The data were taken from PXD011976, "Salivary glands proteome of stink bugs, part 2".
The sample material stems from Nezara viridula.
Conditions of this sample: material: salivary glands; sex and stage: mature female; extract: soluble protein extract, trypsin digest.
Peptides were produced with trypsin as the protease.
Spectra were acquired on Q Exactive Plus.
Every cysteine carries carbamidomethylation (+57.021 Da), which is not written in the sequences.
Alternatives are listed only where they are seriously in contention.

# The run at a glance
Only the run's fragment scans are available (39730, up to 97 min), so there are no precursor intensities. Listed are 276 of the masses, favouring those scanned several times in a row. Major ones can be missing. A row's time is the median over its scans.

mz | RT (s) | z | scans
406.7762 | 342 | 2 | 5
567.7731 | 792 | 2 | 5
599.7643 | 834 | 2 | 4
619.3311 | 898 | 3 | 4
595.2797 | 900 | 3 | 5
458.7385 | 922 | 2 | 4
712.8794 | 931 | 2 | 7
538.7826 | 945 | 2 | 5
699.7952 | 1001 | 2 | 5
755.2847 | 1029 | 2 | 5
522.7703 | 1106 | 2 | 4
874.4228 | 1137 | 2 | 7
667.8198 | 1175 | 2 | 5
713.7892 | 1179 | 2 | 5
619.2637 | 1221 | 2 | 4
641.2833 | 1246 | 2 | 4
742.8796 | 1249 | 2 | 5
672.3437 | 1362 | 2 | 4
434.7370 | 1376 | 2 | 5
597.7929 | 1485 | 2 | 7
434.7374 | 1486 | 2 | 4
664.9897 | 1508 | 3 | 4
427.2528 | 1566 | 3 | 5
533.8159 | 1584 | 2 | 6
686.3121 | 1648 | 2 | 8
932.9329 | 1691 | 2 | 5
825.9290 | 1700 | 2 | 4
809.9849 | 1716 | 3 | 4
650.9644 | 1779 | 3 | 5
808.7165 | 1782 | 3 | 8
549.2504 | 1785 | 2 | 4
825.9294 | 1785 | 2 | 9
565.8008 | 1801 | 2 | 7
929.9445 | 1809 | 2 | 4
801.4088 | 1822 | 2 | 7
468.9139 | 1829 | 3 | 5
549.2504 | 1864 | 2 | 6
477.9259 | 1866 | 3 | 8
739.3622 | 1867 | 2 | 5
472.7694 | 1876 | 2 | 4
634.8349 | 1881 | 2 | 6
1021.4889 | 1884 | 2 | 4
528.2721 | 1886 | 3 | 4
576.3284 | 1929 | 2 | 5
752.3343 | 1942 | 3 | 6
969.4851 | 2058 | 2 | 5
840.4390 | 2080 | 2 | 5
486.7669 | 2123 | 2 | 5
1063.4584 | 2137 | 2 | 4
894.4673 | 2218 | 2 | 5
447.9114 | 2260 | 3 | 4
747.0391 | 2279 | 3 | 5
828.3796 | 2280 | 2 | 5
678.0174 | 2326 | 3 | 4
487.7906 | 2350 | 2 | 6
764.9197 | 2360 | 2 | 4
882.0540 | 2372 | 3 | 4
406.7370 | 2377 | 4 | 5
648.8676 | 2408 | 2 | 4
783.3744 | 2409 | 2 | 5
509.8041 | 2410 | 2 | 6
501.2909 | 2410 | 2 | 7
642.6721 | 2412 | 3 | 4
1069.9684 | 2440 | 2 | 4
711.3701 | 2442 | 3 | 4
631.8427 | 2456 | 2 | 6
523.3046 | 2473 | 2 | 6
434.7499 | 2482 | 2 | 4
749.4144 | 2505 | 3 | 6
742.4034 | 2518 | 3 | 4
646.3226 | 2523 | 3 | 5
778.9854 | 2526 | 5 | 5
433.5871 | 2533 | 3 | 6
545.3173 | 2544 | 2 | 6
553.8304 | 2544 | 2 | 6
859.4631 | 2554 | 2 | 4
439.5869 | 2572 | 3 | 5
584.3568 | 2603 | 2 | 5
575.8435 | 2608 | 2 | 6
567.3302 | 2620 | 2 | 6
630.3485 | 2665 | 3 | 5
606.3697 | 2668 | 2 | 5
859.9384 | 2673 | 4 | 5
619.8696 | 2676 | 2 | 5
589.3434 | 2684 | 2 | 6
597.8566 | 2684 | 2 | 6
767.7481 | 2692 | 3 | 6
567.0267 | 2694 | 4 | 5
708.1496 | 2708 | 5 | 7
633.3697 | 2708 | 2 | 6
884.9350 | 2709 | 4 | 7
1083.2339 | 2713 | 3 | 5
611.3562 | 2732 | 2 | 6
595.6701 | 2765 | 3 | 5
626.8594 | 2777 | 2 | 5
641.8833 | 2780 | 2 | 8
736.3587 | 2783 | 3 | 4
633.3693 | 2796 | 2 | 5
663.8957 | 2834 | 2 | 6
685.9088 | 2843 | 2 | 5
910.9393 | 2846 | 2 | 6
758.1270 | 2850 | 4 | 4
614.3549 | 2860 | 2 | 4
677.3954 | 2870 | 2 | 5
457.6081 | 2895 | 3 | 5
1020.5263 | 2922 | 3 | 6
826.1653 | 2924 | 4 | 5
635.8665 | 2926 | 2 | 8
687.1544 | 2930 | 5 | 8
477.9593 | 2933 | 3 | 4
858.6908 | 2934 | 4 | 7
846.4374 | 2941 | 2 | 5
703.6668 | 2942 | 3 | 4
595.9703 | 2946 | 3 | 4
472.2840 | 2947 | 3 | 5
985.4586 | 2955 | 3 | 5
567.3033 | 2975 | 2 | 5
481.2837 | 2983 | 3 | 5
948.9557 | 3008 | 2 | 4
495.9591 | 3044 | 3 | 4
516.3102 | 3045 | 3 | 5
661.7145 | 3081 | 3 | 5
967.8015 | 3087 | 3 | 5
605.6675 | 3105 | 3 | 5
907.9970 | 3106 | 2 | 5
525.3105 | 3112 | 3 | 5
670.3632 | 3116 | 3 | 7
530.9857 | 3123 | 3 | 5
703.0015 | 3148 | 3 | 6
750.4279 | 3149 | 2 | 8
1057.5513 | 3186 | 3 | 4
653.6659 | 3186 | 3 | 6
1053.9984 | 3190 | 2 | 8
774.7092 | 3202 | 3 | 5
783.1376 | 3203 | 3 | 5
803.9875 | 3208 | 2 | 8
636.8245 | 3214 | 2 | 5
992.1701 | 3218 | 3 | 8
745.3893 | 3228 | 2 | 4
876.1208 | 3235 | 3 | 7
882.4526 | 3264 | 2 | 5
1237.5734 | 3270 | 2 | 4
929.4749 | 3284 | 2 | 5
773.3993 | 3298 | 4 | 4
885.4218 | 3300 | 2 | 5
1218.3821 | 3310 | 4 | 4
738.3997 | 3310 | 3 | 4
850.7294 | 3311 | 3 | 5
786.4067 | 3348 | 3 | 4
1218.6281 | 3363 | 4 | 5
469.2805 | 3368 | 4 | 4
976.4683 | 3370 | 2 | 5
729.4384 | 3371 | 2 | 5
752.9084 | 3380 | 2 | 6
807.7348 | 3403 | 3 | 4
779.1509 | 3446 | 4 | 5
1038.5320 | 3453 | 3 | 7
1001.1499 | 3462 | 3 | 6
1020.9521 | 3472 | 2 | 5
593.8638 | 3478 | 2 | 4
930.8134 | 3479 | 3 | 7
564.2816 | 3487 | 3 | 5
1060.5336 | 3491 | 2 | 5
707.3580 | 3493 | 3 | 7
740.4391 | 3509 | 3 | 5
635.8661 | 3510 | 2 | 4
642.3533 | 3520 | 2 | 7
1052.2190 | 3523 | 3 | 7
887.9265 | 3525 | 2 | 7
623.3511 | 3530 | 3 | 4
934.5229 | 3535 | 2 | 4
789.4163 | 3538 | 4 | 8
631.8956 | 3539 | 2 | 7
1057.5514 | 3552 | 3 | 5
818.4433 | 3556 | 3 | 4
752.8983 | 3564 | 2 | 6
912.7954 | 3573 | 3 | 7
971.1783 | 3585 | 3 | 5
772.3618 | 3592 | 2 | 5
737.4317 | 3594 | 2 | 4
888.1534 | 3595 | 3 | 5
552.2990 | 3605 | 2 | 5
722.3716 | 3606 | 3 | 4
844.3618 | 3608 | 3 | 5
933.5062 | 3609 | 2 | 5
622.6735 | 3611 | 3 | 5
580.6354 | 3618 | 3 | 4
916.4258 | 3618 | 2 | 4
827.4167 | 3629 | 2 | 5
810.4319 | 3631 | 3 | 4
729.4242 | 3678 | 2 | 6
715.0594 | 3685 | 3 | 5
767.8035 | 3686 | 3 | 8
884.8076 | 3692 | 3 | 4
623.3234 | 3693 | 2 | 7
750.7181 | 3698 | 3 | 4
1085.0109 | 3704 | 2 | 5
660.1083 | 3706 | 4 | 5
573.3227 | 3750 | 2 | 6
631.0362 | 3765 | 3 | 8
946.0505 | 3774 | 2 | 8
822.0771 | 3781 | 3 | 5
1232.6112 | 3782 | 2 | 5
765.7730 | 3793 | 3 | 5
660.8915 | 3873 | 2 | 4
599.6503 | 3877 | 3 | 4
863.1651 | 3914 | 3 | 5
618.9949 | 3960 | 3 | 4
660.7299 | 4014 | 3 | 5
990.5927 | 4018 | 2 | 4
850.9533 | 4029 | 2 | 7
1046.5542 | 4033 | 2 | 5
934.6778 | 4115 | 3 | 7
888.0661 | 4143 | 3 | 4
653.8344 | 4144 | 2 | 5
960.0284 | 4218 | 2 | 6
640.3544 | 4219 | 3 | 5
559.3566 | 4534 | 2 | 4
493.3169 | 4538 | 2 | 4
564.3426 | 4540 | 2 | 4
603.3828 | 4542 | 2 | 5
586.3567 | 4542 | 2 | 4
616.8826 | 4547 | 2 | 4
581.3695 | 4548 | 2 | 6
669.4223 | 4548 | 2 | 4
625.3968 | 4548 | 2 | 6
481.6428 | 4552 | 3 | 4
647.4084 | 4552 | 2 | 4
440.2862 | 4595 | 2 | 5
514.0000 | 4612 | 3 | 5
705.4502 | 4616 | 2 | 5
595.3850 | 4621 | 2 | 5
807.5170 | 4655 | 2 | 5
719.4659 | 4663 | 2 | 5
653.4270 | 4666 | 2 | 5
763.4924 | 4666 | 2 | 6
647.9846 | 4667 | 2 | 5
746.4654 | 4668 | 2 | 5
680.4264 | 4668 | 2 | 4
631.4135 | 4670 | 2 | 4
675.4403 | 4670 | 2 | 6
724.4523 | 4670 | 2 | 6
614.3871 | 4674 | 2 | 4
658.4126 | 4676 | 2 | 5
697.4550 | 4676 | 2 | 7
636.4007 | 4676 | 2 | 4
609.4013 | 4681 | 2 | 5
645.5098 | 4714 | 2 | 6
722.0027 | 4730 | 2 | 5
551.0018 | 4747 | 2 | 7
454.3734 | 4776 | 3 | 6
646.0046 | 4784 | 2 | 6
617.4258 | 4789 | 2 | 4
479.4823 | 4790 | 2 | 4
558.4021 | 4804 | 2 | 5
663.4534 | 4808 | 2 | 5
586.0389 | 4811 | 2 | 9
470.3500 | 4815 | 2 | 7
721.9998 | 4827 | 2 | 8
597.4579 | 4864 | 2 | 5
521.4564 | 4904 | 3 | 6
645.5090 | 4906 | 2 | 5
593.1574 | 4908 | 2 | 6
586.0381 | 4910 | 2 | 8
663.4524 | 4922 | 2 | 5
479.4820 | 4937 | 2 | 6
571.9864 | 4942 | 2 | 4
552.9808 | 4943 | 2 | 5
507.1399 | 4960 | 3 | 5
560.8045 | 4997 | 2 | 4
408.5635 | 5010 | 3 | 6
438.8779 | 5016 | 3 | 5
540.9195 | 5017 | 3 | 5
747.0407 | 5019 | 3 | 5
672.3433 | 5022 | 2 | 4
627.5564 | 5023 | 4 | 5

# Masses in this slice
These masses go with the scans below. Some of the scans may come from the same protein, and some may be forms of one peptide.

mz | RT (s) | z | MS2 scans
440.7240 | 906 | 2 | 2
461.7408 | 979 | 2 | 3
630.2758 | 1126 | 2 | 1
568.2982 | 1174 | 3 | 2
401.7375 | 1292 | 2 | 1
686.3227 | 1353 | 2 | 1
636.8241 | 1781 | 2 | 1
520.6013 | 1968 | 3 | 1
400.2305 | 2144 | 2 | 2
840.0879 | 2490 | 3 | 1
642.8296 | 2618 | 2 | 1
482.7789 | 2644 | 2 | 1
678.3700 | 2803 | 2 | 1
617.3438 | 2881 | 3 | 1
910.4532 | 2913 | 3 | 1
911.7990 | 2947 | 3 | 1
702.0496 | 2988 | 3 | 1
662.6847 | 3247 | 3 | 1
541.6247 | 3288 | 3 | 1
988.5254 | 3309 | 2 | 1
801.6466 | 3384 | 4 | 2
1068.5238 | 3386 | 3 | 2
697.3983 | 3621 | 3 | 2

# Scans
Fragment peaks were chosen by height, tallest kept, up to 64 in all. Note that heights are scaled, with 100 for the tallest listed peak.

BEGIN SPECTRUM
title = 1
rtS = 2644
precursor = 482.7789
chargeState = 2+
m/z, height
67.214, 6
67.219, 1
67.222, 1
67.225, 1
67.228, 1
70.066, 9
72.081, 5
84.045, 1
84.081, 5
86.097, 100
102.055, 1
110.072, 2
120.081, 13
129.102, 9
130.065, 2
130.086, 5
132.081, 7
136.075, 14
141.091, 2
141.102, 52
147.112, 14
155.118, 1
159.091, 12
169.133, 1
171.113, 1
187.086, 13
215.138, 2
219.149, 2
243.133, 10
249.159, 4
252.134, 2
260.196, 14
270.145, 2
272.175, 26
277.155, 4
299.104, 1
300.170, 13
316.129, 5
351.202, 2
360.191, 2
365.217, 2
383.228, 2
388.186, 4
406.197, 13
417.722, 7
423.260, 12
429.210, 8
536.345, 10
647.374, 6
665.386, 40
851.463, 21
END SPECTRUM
Candidate: LWELYLK 0.99
Explained peaks:
  84.045 immonium E-H2O
  84.081 immonium K-NH3
  86.097 immonium L/I
  102.055 immonium E
  129.102 y1-H2O
  130.086 y1-NH3
  136.075 immonium Y
  147.112 y1
  159.091 immonium W
  215.138 internal-EL-CO
  243.133 internal-EL
  249.159 internal-LY-CO
  260.196 y2
  272.175 a2
  277.155 internal-LY
  300.170 b2
  316.129 internal-WE
  388.186 internal-ELY-H2O
  406.197 internal-ELY
  417.722 y6-NH3^2
  423.260 y3
  429.210 b3
  536.345 y4
  647.374 y5-H2O
  665.386 y5
  851.463 y6

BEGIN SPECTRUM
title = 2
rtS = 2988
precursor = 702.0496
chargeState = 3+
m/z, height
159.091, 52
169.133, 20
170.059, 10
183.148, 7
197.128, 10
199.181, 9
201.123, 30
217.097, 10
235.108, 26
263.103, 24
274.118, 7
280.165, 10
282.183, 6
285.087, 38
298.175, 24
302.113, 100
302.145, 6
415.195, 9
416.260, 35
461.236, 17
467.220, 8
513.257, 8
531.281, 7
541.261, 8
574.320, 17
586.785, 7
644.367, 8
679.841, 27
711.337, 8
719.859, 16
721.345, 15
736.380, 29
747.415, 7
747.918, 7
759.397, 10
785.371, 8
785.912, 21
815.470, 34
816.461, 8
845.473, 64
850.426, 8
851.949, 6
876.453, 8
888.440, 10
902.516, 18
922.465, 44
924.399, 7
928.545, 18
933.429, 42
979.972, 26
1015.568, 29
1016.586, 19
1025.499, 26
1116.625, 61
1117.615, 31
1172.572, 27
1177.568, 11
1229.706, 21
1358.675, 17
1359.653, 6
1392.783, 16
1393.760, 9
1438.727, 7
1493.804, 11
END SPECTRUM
Candidate: WDIPVTYITSINPSEIKK 0.99
Explained peaks:
  159.091 immonium W
  274.118 a2
  280.165 internal-PVT-H2O
  298.175 internal-PVT
  302.113 b2
  415.195 b3
  461.236 internal-PVTY
  574.320 internal-PVTYI
  747.415 y13^2
  747.918 y13^2 M+1
  815.470 y7
  845.473 y15^2
  928.545 y8
  1015.568 y9
  1116.625 y10
  1229.706 y11
  1392.783 y12
  1493.804 y13

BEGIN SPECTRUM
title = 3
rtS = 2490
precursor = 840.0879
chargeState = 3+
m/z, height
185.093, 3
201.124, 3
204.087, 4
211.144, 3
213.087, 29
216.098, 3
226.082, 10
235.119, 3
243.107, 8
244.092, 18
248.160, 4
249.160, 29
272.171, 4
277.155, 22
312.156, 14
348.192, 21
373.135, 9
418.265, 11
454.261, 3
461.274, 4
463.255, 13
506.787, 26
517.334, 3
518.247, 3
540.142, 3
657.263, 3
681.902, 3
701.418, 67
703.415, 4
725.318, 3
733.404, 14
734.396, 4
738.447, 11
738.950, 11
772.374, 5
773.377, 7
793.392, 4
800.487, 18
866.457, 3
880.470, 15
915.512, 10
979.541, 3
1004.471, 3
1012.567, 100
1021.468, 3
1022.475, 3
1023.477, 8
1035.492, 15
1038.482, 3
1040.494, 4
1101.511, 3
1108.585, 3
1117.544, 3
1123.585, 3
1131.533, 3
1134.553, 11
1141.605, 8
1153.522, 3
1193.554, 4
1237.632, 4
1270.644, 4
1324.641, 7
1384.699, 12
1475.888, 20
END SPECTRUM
Candidate: YIALSNMNQVNEEPDVPSVGLTK 0.99
Explained peaks:
  185.093 internal-PS
  201.124 y4-NH3^2
  213.087 internal-PD
  216.098 internal-NE-CO
  226.082 internal-NE-H2O
  243.107 internal-NQ
  244.092 internal-NE
  248.160 y2
  249.160 a2
  277.155 b2
  312.156 internal-PDV
  348.192 b3
  373.135 internal-NEE
  418.265 y4
  461.274 b4
  506.787 y10^2
  517.334 y5
  701.418 y7
  793.392 b7
  800.487 y8
  915.512 y9
  1012.567 y10
  1035.492 b9
  1117.544 b10-NH3
  1134.553 b10
  1141.605 y11
  1270.644 y12
  1384.699 y13

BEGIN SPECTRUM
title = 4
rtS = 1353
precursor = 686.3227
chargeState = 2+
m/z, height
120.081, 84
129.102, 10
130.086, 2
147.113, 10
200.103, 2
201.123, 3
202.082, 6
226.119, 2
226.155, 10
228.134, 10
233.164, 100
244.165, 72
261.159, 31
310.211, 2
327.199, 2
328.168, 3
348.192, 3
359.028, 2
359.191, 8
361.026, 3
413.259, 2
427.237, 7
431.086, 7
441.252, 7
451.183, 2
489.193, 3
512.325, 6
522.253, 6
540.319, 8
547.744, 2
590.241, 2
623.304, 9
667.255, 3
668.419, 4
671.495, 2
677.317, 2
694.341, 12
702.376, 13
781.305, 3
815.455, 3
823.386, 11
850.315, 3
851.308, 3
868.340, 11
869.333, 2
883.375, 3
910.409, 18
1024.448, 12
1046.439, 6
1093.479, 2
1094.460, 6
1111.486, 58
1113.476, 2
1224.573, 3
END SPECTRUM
Candidate: FLSNSEATYDPK 0.99
Explained peaks:
  120.081 immonium F
  129.102 y1-H2O
  130.086 y1-NH3
  147.113 y1
  201.123 internal-LS
  202.082 internal-SN
  226.155 y2-H2O
  233.164 a2
  244.165 y2
  261.159 b2
  348.192 b3
  359.191 y3
  451.183 internal-ATYD
  522.253 y4
  547.744 y10-NH3^2
  623.304 y5
  677.317 precursor-H2O^2
  694.341 y6
  823.386 y7
  910.409 y8
  1024.448 y9
  1093.479 y10-H2O
  1094.460 y10-NH3
  1111.486 y10
  1224.573 y11

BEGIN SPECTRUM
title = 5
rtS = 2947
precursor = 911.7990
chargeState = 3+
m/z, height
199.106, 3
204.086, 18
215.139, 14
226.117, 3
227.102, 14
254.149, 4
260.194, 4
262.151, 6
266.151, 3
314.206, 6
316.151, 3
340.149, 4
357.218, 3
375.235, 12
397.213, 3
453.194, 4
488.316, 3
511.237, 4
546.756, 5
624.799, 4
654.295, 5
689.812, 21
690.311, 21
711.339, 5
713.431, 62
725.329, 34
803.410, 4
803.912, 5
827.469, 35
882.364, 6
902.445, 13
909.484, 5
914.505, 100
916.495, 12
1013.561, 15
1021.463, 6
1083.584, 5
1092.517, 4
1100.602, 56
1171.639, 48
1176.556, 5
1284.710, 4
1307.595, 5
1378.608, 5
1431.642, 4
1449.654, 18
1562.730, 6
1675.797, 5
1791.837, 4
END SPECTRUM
Candidate: ELDPIDKSDYMAAIASVSNPQIISR 0.99
Explained peaks:
  215.139 a2
  226.117 internal-PQ
  262.151 y2
  314.206 internal-IIS
  340.149 b3-H2O
  357.218 y6^2
  375.235 y3
  397.213 b7-H2O^2
  488.316 y4
  654.295 b11^2
  689.812 b12^2
  690.311 b12^2 M+1
  713.431 y6
  725.329 b13^2
  827.469 y7
  914.505 y8
  1013.561 y9
  1083.584 y10-NH3
  1100.602 y10
  1171.639 y11
  1176.556 b10
  1284.710 y12
  1307.595 b11
  1378.608 b12
  1431.642 b13-H2O
  1449.654 b13
  1562.730 b14

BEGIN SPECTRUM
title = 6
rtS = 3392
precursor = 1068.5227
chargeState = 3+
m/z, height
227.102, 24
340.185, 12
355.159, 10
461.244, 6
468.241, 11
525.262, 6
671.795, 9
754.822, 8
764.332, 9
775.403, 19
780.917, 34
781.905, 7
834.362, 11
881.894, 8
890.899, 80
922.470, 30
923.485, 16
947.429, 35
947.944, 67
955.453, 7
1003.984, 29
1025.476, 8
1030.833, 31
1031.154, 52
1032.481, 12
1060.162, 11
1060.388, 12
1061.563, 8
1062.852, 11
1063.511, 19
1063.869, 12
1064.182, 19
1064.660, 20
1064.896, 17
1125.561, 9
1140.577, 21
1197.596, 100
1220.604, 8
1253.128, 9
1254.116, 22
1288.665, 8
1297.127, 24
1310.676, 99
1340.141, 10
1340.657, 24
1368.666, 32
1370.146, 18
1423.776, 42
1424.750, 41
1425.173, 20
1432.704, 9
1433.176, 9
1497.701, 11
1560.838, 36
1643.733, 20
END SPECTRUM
Candidate: LPEQGSSGAQEEETTVHIIGAFFSVQSAQR 0.90
Explained peaks:
  227.102 internal-PE
  340.185 b3
  355.159 internal-PEQ
  461.244 y4
  468.241 b4
  525.262 b5
  775.403 y7
  780.917 y14^2
  881.894 b17-H2O^2
  890.899 b17^2
  922.470 y8
  947.429 b18^2
  955.453 b10
  1003.984 b19^2
  1030.833 y29^3
  1032.481 b20^2
  1062.852 precursor-NH3^3
  1140.577 y10
  1197.596 y11
  1253.128 y23^2
  1310.676 y12
  1340.141 y25^2
  1368.666 y26^2
  1423.776 y13
  1432.704 y27^2
  1560.838 y14
  1643.733 b16

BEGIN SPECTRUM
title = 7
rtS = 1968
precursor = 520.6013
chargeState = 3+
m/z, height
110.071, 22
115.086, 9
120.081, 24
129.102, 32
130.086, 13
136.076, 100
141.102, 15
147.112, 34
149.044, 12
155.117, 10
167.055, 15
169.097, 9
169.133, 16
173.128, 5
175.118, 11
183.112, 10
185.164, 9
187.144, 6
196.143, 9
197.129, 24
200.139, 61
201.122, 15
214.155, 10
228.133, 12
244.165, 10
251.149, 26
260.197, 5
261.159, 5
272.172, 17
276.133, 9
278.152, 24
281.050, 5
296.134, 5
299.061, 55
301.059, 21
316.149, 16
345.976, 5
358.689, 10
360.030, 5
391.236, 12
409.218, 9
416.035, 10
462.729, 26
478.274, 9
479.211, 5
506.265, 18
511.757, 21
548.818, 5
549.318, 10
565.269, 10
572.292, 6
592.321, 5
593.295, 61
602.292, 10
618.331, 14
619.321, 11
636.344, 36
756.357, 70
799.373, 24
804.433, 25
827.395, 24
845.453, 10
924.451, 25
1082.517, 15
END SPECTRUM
Candidate: NILHGTPAYSDLMK 0.99
Explained peaks:
  110.071 immonium H
  129.102 y1-H2O
  130.086 y1-NH3
  136.076 immonium Y
  141.102 internal-PA-CO
  147.112 y1
  169.097 internal-PA
  200.139 a2
  228.133 b2
  251.149 internal-LH
  278.152 y2
  296.134 internal-HGT
  316.149 internal-SDL
  358.689 b7-NH3^2
  391.236 y3
  409.218 internal-LHGT
  462.729 y8^2
  478.274 b4
  479.211 internal-YSDL
  506.265 y4
  593.295 y5
  618.331 b6-H2O
  619.321 b6-NH3
  636.344 b6
  756.357 y6
  804.433 b8
  827.395 y7
  924.451 y8
  1082.517 y10

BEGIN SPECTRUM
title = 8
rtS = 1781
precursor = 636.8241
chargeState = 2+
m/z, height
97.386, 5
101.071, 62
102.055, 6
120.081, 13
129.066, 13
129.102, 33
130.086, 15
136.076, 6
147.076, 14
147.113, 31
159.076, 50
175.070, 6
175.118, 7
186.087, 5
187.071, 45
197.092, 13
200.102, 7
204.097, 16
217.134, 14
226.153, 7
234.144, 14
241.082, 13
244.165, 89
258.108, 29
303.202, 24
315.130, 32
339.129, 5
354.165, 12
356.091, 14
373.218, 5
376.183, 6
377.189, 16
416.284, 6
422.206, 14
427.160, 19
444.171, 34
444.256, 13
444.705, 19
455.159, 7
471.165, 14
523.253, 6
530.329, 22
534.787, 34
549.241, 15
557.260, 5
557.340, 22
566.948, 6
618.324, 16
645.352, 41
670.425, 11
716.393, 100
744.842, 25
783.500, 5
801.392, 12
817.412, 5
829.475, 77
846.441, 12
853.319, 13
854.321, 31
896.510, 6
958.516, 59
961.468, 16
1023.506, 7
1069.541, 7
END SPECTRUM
Candidate: DAQELADNLGVK 0.99
Explained peaks:
  101.071 immonium Q
  102.055 immonium E
  129.102 y1-H2O
  130.086 y1-NH3
  147.113 y1
  159.076 a2
  187.071 b2
  200.102 internal-AQ
  258.108 internal-QE
  303.202 y3
  315.130 b3
  416.284 y4
  444.171 b4
  530.329 y5
  534.787 y10-H2O^2
  557.260 b5
  645.352 y6
  716.393 y7
  829.475 y8
  958.516 y9
  1069.541 y10-NH3
Likely co-fragmented peptide: ECQALILAPTR, charge 2, m/z 636.34; its peaks: y1 175.118, y3 373.218, y4 444.256, y5 557.340, y6 670.425

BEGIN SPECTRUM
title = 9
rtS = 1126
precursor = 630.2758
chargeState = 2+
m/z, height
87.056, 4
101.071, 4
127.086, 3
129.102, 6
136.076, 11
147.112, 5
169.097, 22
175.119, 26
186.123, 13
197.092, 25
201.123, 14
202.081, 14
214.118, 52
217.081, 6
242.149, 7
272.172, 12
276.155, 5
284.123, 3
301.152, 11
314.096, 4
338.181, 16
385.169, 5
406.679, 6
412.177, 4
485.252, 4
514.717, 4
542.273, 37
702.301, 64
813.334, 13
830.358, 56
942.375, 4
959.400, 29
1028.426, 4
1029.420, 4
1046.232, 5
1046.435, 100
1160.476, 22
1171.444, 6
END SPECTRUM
Candidate: VNSEQCGFYR 0.99
Explained peaks:
  87.056 immonium N
  101.071 immonium Q
  136.076 immonium Y
  175.119 y1
  186.123 a2
  197.092 b2-NH3
  202.081 internal-NS
  214.118 b2
  217.081 internal-SE
  284.123 b3-NH3
  301.152 b3
  338.181 y2
  485.252 y3
  514.717 y8-H2O^2
  542.273 y4
  702.301 y5
  813.334 y6-NH3
  830.358 y6
  942.375 y7-NH3
  959.400 y7
  1028.426 y8-H2O
  1029.420 y8-H2O M+1
  1046.435 y8
  1160.476 y9

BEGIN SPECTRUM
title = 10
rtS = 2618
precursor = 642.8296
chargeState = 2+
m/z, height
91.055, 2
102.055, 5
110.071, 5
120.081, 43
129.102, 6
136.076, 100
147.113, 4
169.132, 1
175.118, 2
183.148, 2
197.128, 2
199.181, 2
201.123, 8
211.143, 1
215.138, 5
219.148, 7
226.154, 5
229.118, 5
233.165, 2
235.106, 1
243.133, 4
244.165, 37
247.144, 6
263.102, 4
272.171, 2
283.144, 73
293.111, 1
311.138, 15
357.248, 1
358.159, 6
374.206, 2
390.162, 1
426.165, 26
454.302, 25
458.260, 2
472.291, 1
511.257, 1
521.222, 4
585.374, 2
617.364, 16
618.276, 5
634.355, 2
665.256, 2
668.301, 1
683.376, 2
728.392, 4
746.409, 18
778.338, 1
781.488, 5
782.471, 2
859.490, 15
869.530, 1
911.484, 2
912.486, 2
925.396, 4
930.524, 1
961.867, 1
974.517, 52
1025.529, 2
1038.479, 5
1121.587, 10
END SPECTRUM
Candidate: YFDIEYPLPK 0.99
Explained peaks:
  102.055 immonium E
  120.081 immonium F
  129.102 y1-H2O
  136.076 immonium Y
  147.113 y1
  183.148 internal-PL-CO
  201.123 internal-DI-CO
  211.143 internal-PL
  215.138 internal-IE-CO
  226.154 y2-H2O
  229.118 internal-DI
  235.106 internal-FD-CO
  243.133 internal-IE
  244.165 y2
  263.102 internal-FD
  283.144 a2
  293.111 internal-EY
  311.138 b2
  357.248 y3
  358.159 internal-DIE
  374.206 internal-YPL
  390.162 internal-EYP
  426.165 b3
  454.302 y4
  521.222 internal-DIEY
  617.364 y5
  728.392 y6-H2O
  746.409 y6
  859.490 y7
  974.517 y8
  1121.587 y9

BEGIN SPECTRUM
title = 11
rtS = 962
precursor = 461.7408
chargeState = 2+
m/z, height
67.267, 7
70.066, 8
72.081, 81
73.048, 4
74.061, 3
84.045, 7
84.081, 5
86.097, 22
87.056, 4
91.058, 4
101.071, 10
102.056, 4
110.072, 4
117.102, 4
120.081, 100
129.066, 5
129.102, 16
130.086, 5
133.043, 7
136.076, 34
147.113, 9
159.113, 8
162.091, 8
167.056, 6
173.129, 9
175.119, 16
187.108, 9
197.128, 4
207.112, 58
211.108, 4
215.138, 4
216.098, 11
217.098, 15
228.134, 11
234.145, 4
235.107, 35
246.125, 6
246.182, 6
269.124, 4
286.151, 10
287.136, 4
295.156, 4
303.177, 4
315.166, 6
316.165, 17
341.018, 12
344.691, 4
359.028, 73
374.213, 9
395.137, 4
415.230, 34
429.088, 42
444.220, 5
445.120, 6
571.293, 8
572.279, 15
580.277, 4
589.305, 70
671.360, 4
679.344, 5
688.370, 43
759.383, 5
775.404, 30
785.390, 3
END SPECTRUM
Candidate: FSVQSAQR 0.99
Explained peaks:
  72.081 immonium V
  84.045 immonium Q-NH3
  101.071 immonium Q
  120.081 immonium F
  159.113 internal-SV-CO
  175.119 y1
  187.108 internal-SV
  207.112 a2
  216.098 internal-QS
  217.098 b2-H2O
  228.134 internal-VQ
  235.107 b2
  269.124 internal-QSA-H2O
  286.151 y2-NH3
  287.136 internal-QSA
  295.156 y5^2
  303.177 y2
  315.166 internal-SVQ
  316.165 b3-H2O
  344.691 y6^2
  374.213 y3
  444.220 b4-H2O
  571.293 y5-H2O
  572.279 y5-NH3
  589.305 y5
  688.370 y6
  775.404 y7

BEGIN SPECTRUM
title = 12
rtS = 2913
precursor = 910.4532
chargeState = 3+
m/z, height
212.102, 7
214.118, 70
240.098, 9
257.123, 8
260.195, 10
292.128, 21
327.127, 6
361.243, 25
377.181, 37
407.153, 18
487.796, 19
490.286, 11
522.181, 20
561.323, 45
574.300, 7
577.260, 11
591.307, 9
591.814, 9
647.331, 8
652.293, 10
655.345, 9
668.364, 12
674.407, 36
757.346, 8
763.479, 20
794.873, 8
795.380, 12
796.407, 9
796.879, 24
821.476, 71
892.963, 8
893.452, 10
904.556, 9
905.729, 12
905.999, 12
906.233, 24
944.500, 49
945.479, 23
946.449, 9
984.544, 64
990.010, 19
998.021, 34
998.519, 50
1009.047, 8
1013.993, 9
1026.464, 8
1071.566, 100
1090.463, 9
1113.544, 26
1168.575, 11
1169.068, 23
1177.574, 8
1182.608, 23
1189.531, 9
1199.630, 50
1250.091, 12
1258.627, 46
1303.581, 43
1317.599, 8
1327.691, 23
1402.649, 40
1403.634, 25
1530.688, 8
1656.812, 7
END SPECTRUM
Candidate: NVYQDDPLKDDVQQSYFLAETLK 0.90
Explained peaks:
  214.118 b2
  257.123 internal-QQ
  260.195 y2
  292.128 internal-YQ
  361.243 y3
  377.181 b3
  407.153 internal-YQD
  490.286 y4
  522.181 internal-YQDD
  561.323 y5
  591.307 y10-H2O^2
  591.814 y10-NH3^2
  652.293 b11^2
  655.345 y11-H2O^2
  668.364 internal-PLKDDV
  674.407 y6
  757.346 b13-NH3^2
  821.476 y7
  892.963 y15^2
  984.544 y8
  998.021 y17^2
  998.519 y17^2 M+1
  1071.566 y9
  1168.575 y20-NH3^2
  1169.068 y20-NH3^2 M+1
  1182.608 y10-NH3
  1199.630 y10
  1250.091 y21-NH3^2
  1258.627 y21^2
  1303.581 b11
  1327.691 y11
  1402.649 b12
  1530.688 b13
  1656.812 y14

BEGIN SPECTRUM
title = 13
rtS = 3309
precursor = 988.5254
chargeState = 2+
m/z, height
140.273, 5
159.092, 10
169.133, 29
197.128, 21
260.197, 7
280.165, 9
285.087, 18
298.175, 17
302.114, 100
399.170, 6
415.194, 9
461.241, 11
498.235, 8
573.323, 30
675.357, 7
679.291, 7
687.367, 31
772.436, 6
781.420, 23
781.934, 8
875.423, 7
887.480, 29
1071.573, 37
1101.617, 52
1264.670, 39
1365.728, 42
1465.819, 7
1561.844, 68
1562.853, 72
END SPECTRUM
Compared with scan 2, this peptide measures about 128.09 Da lighter. Recurring here: that scan's b2 and b3. Shifted by that mass: scan 2's y7 to 687.367 (y6 here), y9 to 887.480 (y8 here), y11 to 1101.617 (y10 here), y12 to 1264.670 (y11 here), y13 to 1365.728 (y12 here).
Candidate: WDIPVTYITSINPSEIK 0.99
Explained peaks:
  159.092 immonium W
  169.133 internal-PV-CO
  197.128 internal-PV
  260.197 y2
  280.165 internal-PVT-H2O
  298.175 internal-PVT
  302.114 b2
  415.194 b3
  461.241 internal-PVTY
  573.323 y5
  687.367 y6
  772.436 y14-H2O^2
  781.420 y14^2
  875.423 b7
  887.480 y8
  1101.617 y10
  1264.670 y11
  1365.728 y12
  1561.844 y14
  1562.853 y14 M+1

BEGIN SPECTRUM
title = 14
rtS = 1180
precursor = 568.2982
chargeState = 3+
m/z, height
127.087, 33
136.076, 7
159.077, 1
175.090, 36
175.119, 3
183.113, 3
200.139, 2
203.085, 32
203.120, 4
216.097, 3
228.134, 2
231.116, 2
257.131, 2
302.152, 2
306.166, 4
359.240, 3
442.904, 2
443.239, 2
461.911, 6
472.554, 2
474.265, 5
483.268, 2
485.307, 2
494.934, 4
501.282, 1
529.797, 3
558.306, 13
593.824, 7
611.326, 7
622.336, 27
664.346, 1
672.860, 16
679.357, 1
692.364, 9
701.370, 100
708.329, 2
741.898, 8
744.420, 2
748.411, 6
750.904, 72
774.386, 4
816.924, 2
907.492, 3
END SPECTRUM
Candidate: AMVGTGAGGPRPPAPGGPR 0.99
Explained peaks:
  159.077 internal-GT
  175.090 a2
  175.119 y1
  203.085 b2
  203.120 internal-MV-CO
  216.097 internal-GTG
  231.116 internal-MV
  302.152 b3
  483.268 y5
  501.282 y10^2
  529.797 y11^2
  558.306 y12^2
  593.824 y13^2
  622.336 y14^2
  664.346 y15-NH3^2
  672.860 y15^2
  692.364 y16-H2O^2
  701.370 y16^2
  741.898 y17-H2O^2
  748.411 y8
  750.904 y17^2

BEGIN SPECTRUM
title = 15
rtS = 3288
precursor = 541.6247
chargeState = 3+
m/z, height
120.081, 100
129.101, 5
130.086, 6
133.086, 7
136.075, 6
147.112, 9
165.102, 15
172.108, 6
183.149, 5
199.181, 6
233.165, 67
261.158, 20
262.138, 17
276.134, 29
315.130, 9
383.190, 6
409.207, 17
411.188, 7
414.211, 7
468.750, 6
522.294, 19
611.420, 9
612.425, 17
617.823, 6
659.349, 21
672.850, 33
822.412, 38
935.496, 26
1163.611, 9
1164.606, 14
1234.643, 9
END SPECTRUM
Candidate: IFQADIIYHLFDK 0.99
Explained peaks:
  120.081 immonium F
  129.101 y1-H2O
  130.086 y1-NH3
  136.075 immonium Y
  147.112 y1
  233.165 a2
  261.158 b2
  262.138 y2
  276.134 internal-FQ
  315.130 internal-QAD
  409.207 y3
  414.211 internal-IYH
  522.294 y4
  617.823 y10^2
  659.349 y5
  672.850 b11-NH3^2
  822.412 y6
  935.496 y7
  1163.611 y9
  1234.643 y10

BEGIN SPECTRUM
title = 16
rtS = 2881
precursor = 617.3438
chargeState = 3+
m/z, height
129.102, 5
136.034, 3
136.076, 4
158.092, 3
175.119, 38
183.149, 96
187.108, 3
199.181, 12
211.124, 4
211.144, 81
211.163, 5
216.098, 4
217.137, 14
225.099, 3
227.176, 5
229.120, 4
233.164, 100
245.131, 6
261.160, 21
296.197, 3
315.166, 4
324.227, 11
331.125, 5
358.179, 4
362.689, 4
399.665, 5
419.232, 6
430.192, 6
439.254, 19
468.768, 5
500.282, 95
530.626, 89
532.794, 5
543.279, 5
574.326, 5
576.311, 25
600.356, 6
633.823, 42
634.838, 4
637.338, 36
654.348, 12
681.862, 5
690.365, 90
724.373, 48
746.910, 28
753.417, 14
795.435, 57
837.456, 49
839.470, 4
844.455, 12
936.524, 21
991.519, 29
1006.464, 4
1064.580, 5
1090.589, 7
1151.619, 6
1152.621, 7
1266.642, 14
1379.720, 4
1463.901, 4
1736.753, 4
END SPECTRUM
Candidate: FLPLLDSQVLSHPIDR 0.99
Explained peaks:
  158.092 y1-NH3
  175.119 y1
  183.149 internal-LP-CO
  199.181 internal-LL-CO
  211.144 internal-LP
  216.098 internal-SQ
  225.099 internal-SH
  227.176 internal-LL
  229.120 internal-LD
  233.164 a2
  261.160 b2
  315.166 internal-SQV
  324.227 internal-LPL
  331.125 internal-DSQ
  362.689 y6^2
  419.232 y7^2
  430.192 internal-DSQV
  439.254 internal-PLLD
  468.768 y8^2
  500.282 y4
  530.626 y14^3
  532.794 y9^2
  576.311 y10^2
  633.823 y11^2
  637.338 y5
  654.348 internal-PLLDSQ
  690.365 y12^2
  724.373 y6
  746.910 y13^2
  795.435 y14^2
  837.456 y7
  936.524 y8
  1064.580 y9
  1151.619 y10
  1152.621 y10 M+1
  1266.642 y11
  1379.720 y12

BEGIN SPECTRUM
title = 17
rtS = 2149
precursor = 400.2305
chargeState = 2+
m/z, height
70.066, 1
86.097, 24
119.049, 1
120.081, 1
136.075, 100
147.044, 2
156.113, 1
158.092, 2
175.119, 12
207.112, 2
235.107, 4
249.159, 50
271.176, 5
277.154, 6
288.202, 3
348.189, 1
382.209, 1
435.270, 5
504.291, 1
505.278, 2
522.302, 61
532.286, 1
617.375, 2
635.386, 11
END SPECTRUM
Candidate: no peptide assigned

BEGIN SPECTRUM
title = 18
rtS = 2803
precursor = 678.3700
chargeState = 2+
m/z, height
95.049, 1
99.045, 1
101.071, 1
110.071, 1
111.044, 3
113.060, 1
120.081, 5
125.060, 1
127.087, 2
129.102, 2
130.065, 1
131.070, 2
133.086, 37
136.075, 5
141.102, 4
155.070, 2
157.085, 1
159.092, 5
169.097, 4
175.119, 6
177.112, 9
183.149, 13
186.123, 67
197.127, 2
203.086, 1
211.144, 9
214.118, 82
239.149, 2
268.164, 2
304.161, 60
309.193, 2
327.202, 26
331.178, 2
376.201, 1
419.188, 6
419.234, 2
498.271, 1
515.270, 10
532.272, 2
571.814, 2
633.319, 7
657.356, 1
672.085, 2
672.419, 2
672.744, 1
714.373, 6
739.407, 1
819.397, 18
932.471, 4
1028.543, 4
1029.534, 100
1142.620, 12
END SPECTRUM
Candidate: no confident match

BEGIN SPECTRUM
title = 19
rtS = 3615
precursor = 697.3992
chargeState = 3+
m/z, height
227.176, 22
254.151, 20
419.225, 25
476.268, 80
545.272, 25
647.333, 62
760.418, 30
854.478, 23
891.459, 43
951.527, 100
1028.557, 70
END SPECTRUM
Candidate: LLPAFQTPTGIPYGLINFK 0.60
Explained peaks:
  227.176 b2
  419.225 y7-NH3^2
  476.268 y8^2
  545.272 internal-PAFQT
  854.478 y7
  951.527 y8

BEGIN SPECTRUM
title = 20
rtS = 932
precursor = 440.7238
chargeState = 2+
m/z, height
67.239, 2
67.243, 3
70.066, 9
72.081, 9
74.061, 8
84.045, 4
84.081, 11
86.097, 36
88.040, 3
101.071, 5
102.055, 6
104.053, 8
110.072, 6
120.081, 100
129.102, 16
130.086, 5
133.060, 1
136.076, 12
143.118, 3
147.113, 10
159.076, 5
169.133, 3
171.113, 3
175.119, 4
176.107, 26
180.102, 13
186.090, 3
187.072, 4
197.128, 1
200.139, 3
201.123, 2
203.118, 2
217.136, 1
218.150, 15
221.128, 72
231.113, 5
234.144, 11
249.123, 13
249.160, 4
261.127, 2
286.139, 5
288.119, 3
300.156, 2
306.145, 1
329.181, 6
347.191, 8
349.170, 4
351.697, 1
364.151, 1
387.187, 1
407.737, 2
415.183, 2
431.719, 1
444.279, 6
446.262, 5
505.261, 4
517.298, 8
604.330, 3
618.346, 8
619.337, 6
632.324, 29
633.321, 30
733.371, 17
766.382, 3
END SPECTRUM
Candidate: FTDAVEAK 0.99
Explained peaks:
  72.081 immonium V
  74.061 immonium T
  84.045 immonium E-H2O
  84.081 immonium K-NH3
  88.040 immonium D
  102.055 immonium E
  120.081 immonium F
  129.102 y1-H2O
  130.086 y1-NH3
  143.118 internal-AV-CO
  147.113 y1
  159.076 internal-DA-CO
  171.113 internal-AV
  187.072 internal-DA
  200.139 y2-H2O
  201.123 y2-NH3
  218.150 y2
  221.128 a2
  231.113 b2-H2O
  249.123 b2
  286.139 internal-DAV
  288.119 internal-TDA
  300.156 internal-AVE
  329.181 y3-H2O
  347.191 y3
  364.151 b3
  387.187 internal-TDAV
  415.183 internal-DAVE
  431.719 precursor-H2O^2
  446.262 y4
  517.298 y5
  632.324 y6
  733.371 y7

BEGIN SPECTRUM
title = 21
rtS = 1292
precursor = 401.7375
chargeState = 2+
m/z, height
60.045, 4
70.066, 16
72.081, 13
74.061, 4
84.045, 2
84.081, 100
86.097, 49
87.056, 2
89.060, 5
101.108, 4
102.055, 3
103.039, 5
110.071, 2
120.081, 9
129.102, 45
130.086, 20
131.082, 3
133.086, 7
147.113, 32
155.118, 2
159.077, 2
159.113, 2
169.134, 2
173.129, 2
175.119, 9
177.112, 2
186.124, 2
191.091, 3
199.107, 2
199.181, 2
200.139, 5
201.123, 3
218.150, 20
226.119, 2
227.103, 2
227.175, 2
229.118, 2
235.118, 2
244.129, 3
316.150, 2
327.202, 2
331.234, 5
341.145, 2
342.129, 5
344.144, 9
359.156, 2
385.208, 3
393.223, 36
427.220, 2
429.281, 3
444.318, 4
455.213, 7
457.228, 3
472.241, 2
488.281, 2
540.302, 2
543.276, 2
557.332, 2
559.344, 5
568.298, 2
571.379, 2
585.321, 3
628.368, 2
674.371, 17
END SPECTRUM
Candidate: DEVLKAK 0.60
Explained peaks:
  72.081 immonium V
  84.045 immonium E-H2O
  84.081 immonium K-NH3
  86.097 immonium L/I
  101.108 immonium K
  102.055 immonium E
  129.102 y1-H2O
  130.086 y1-NH3
  147.113 y1
  200.139 y2-H2O
  201.123 y2-NH3
  218.150 y2
  316.150 a3
  344.144 b3
  393.223 precursor-NH3^2
  457.228 b4
  557.332 a5
  568.298 b5-NH3
  585.321 b5

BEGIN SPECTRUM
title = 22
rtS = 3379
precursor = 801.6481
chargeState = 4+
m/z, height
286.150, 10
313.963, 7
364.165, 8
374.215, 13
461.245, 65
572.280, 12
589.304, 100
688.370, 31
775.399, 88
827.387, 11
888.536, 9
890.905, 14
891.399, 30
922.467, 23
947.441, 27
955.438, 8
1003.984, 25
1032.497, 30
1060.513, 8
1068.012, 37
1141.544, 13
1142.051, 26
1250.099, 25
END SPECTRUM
Same neutral mass as scan 6, at another charge and at about the same time. Shared peaks include that scan's b10, b17^2, b18^2, b19^2, b20^2, y4, y7 and y8.
Candidate: LPEQGSSGAQEEETTVHIIGAFFSVQSAQR 0.90
Explained peaks:
  286.150 y2-NH3
  374.215 y3
  461.245 y4
  572.280 y5-NH3
  589.304 y5
  688.370 y6
  775.399 y7
  827.387 b9
  890.905 b17^2
  922.467 y8
  947.441 b18^2
  955.438 b10
  1003.984 b19^2
  1032.497 b20^2
  1068.012 b21^2
  1141.544 b22^2
  1142.051 b22^2 M+1
  1250.099 b24-NH3^2

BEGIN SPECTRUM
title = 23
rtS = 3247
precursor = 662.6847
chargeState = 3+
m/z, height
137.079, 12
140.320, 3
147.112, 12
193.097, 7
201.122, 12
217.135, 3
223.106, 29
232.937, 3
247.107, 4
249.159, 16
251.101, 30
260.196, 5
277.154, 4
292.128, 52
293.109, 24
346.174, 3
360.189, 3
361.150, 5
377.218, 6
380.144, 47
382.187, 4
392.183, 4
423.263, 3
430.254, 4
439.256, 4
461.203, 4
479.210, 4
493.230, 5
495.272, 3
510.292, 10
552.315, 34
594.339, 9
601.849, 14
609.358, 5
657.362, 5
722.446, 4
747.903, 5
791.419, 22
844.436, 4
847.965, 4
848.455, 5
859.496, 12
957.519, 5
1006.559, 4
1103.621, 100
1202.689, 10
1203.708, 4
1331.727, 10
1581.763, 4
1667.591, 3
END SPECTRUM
Candidate: AGYLSYEVPFHLVSYLK 0.99
Explained peaks:
  147.112 y1
  201.122 internal-LS
  223.106 internal-SY-CO
  249.159 internal-YL-CO
  251.101 internal-SY
  260.196 y2
  277.154 internal-YL
  292.128 b3
  380.144 internal-SYE
  382.187 internal-PFH
  392.183 internal-YEV
  423.263 y3
  430.254 y7^2
  479.210 internal-SYEV
  493.230 internal-LSYE
  495.272 y8-NH3^2
  510.292 y4
  552.315 y9^2
  594.339 internal-PFHLV
  601.849 y10^2
  609.358 y5
  657.362 y11-H2O^2
  722.446 y6
  747.903 y12^2
  791.419 y13^2
  847.965 y14^2
  859.496 y7
  1006.559 y8
  1103.621 y9
  1202.689 y10
  1331.727 y11

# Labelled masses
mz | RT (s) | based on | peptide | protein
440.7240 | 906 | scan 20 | FTDAVEAK | alpha-1,2-Mannosidase (A0A9P0HQ06)
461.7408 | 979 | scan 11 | FSVQSAQR | RRM domain-containing protein (A0A9P0H4U6)
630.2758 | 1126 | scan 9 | VNSEQCGFYR | Aminopeptidase (A0A9P0HBV4)
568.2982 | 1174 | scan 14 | AMVGTGAGGPRPPAPGGPR | RRM domain-containing protein (A0A9P0H4U6)
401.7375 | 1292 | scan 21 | DEVLKAK (uncertain) | -
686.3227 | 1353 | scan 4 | FLSNSEATYDPK | Aminopeptidase (A0A9P0HBV4)
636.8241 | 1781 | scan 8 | DAQELADNLGVK | Translation initiation factor IF- 2 domain-containing protein (A0A9P0HEP9)
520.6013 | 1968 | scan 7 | NILHGTPAYSDLMK | Aminopeptidase (A0A9P0HBV4)
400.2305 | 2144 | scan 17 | no label | -
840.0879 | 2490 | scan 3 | YIALSNMNQVNEEPDVPSVGLTK | Aminopeptidase (A0A9P0HBV4)
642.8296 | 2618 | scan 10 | YFDIEYPLPK | Aminopeptidase (A0A9P0HBV4)
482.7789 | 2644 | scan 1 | LWELYLK | Aminopeptidase (A0A9P0HBV4)
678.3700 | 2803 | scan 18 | no label | -
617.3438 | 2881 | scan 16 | FLPLLDSQVLSHPIDR | Aminopeptidase (A0A9P0HBV4)
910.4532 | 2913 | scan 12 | NVYQDDPLKDDVQQSYFLAETLK | alpha-1,2-Mannosidase (A0A9P0HQ06)
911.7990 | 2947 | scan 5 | ELDPIDKSDYMAAIASVSNPQIISR | Aminopeptidase (A0A9P0HBV4)
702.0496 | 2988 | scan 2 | WDIPVTYITSINPSEIKK | Aminopeptidase (A0A9P0HBV4)
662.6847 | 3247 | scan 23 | AGYLSYEVPFHLVSYLK | Aminopeptidase (A0A9P0HBV4)
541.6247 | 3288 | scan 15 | IFQADIIYHLFDK | Translation initiation factor IF- 2 domain-containing protein (A0A9P0HEP9)
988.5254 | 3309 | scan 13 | WDIPVTYITSINPSEIK | Aminopeptidase (A0A9P0HBV4)
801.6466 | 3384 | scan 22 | LPEQGSSGAQEEETTVHIIGAFFSVQSAQR | RRM domain-containing protein (A0A9P0H4U6)
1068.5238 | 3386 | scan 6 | LPEQGSSGAQEEETTVHIIGAFFSVQSAQR | RRM domain-containing protein (A0A9P0H4U6)
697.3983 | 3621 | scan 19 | LLPAFQTPTGIPYGLINFK (uncertain) | alpha-1,2-Mannosidase (A0A9P0HQ06), if the peptide is right

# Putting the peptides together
- Scans 1, 2, 3, 4, 5, 7, 9, 10, 13, 16 and 23: 11 peptides of Aminopeptidase (NEZAVI_LOCUS8634, A0A9P0HBV4). These scans cover residues 215-237, 301-310, 527-538, 546-563, 586-595, 605-620, 633-649, 671-684 and 772-803 of its 926 residues.
- Scans 6, 11, 14 and 22: 3 peptides of RRM domain-containing protein (NEZAVI_LOCUS5128, A0A9P0H4U6). These scans cover residues 493-522 and 526-544 of its 551 residues.
- Scans 8 and 15: 2 peptides of Translation initiation factor IF- 2 domain-containing protein (NEZAVI_LOCUS9802, A0A9P0HEP9). These scans cover residues 143-167 of its 327 residues.
- Scans 12 and 20: 2 peptides of alpha-1,2-Mannosidase (NEZAVI_LOCUS14727, A0A9P0HQ06). These scans cover residues 398-405 and 462-484 of its 527 residues. Scan 19 may belong here too.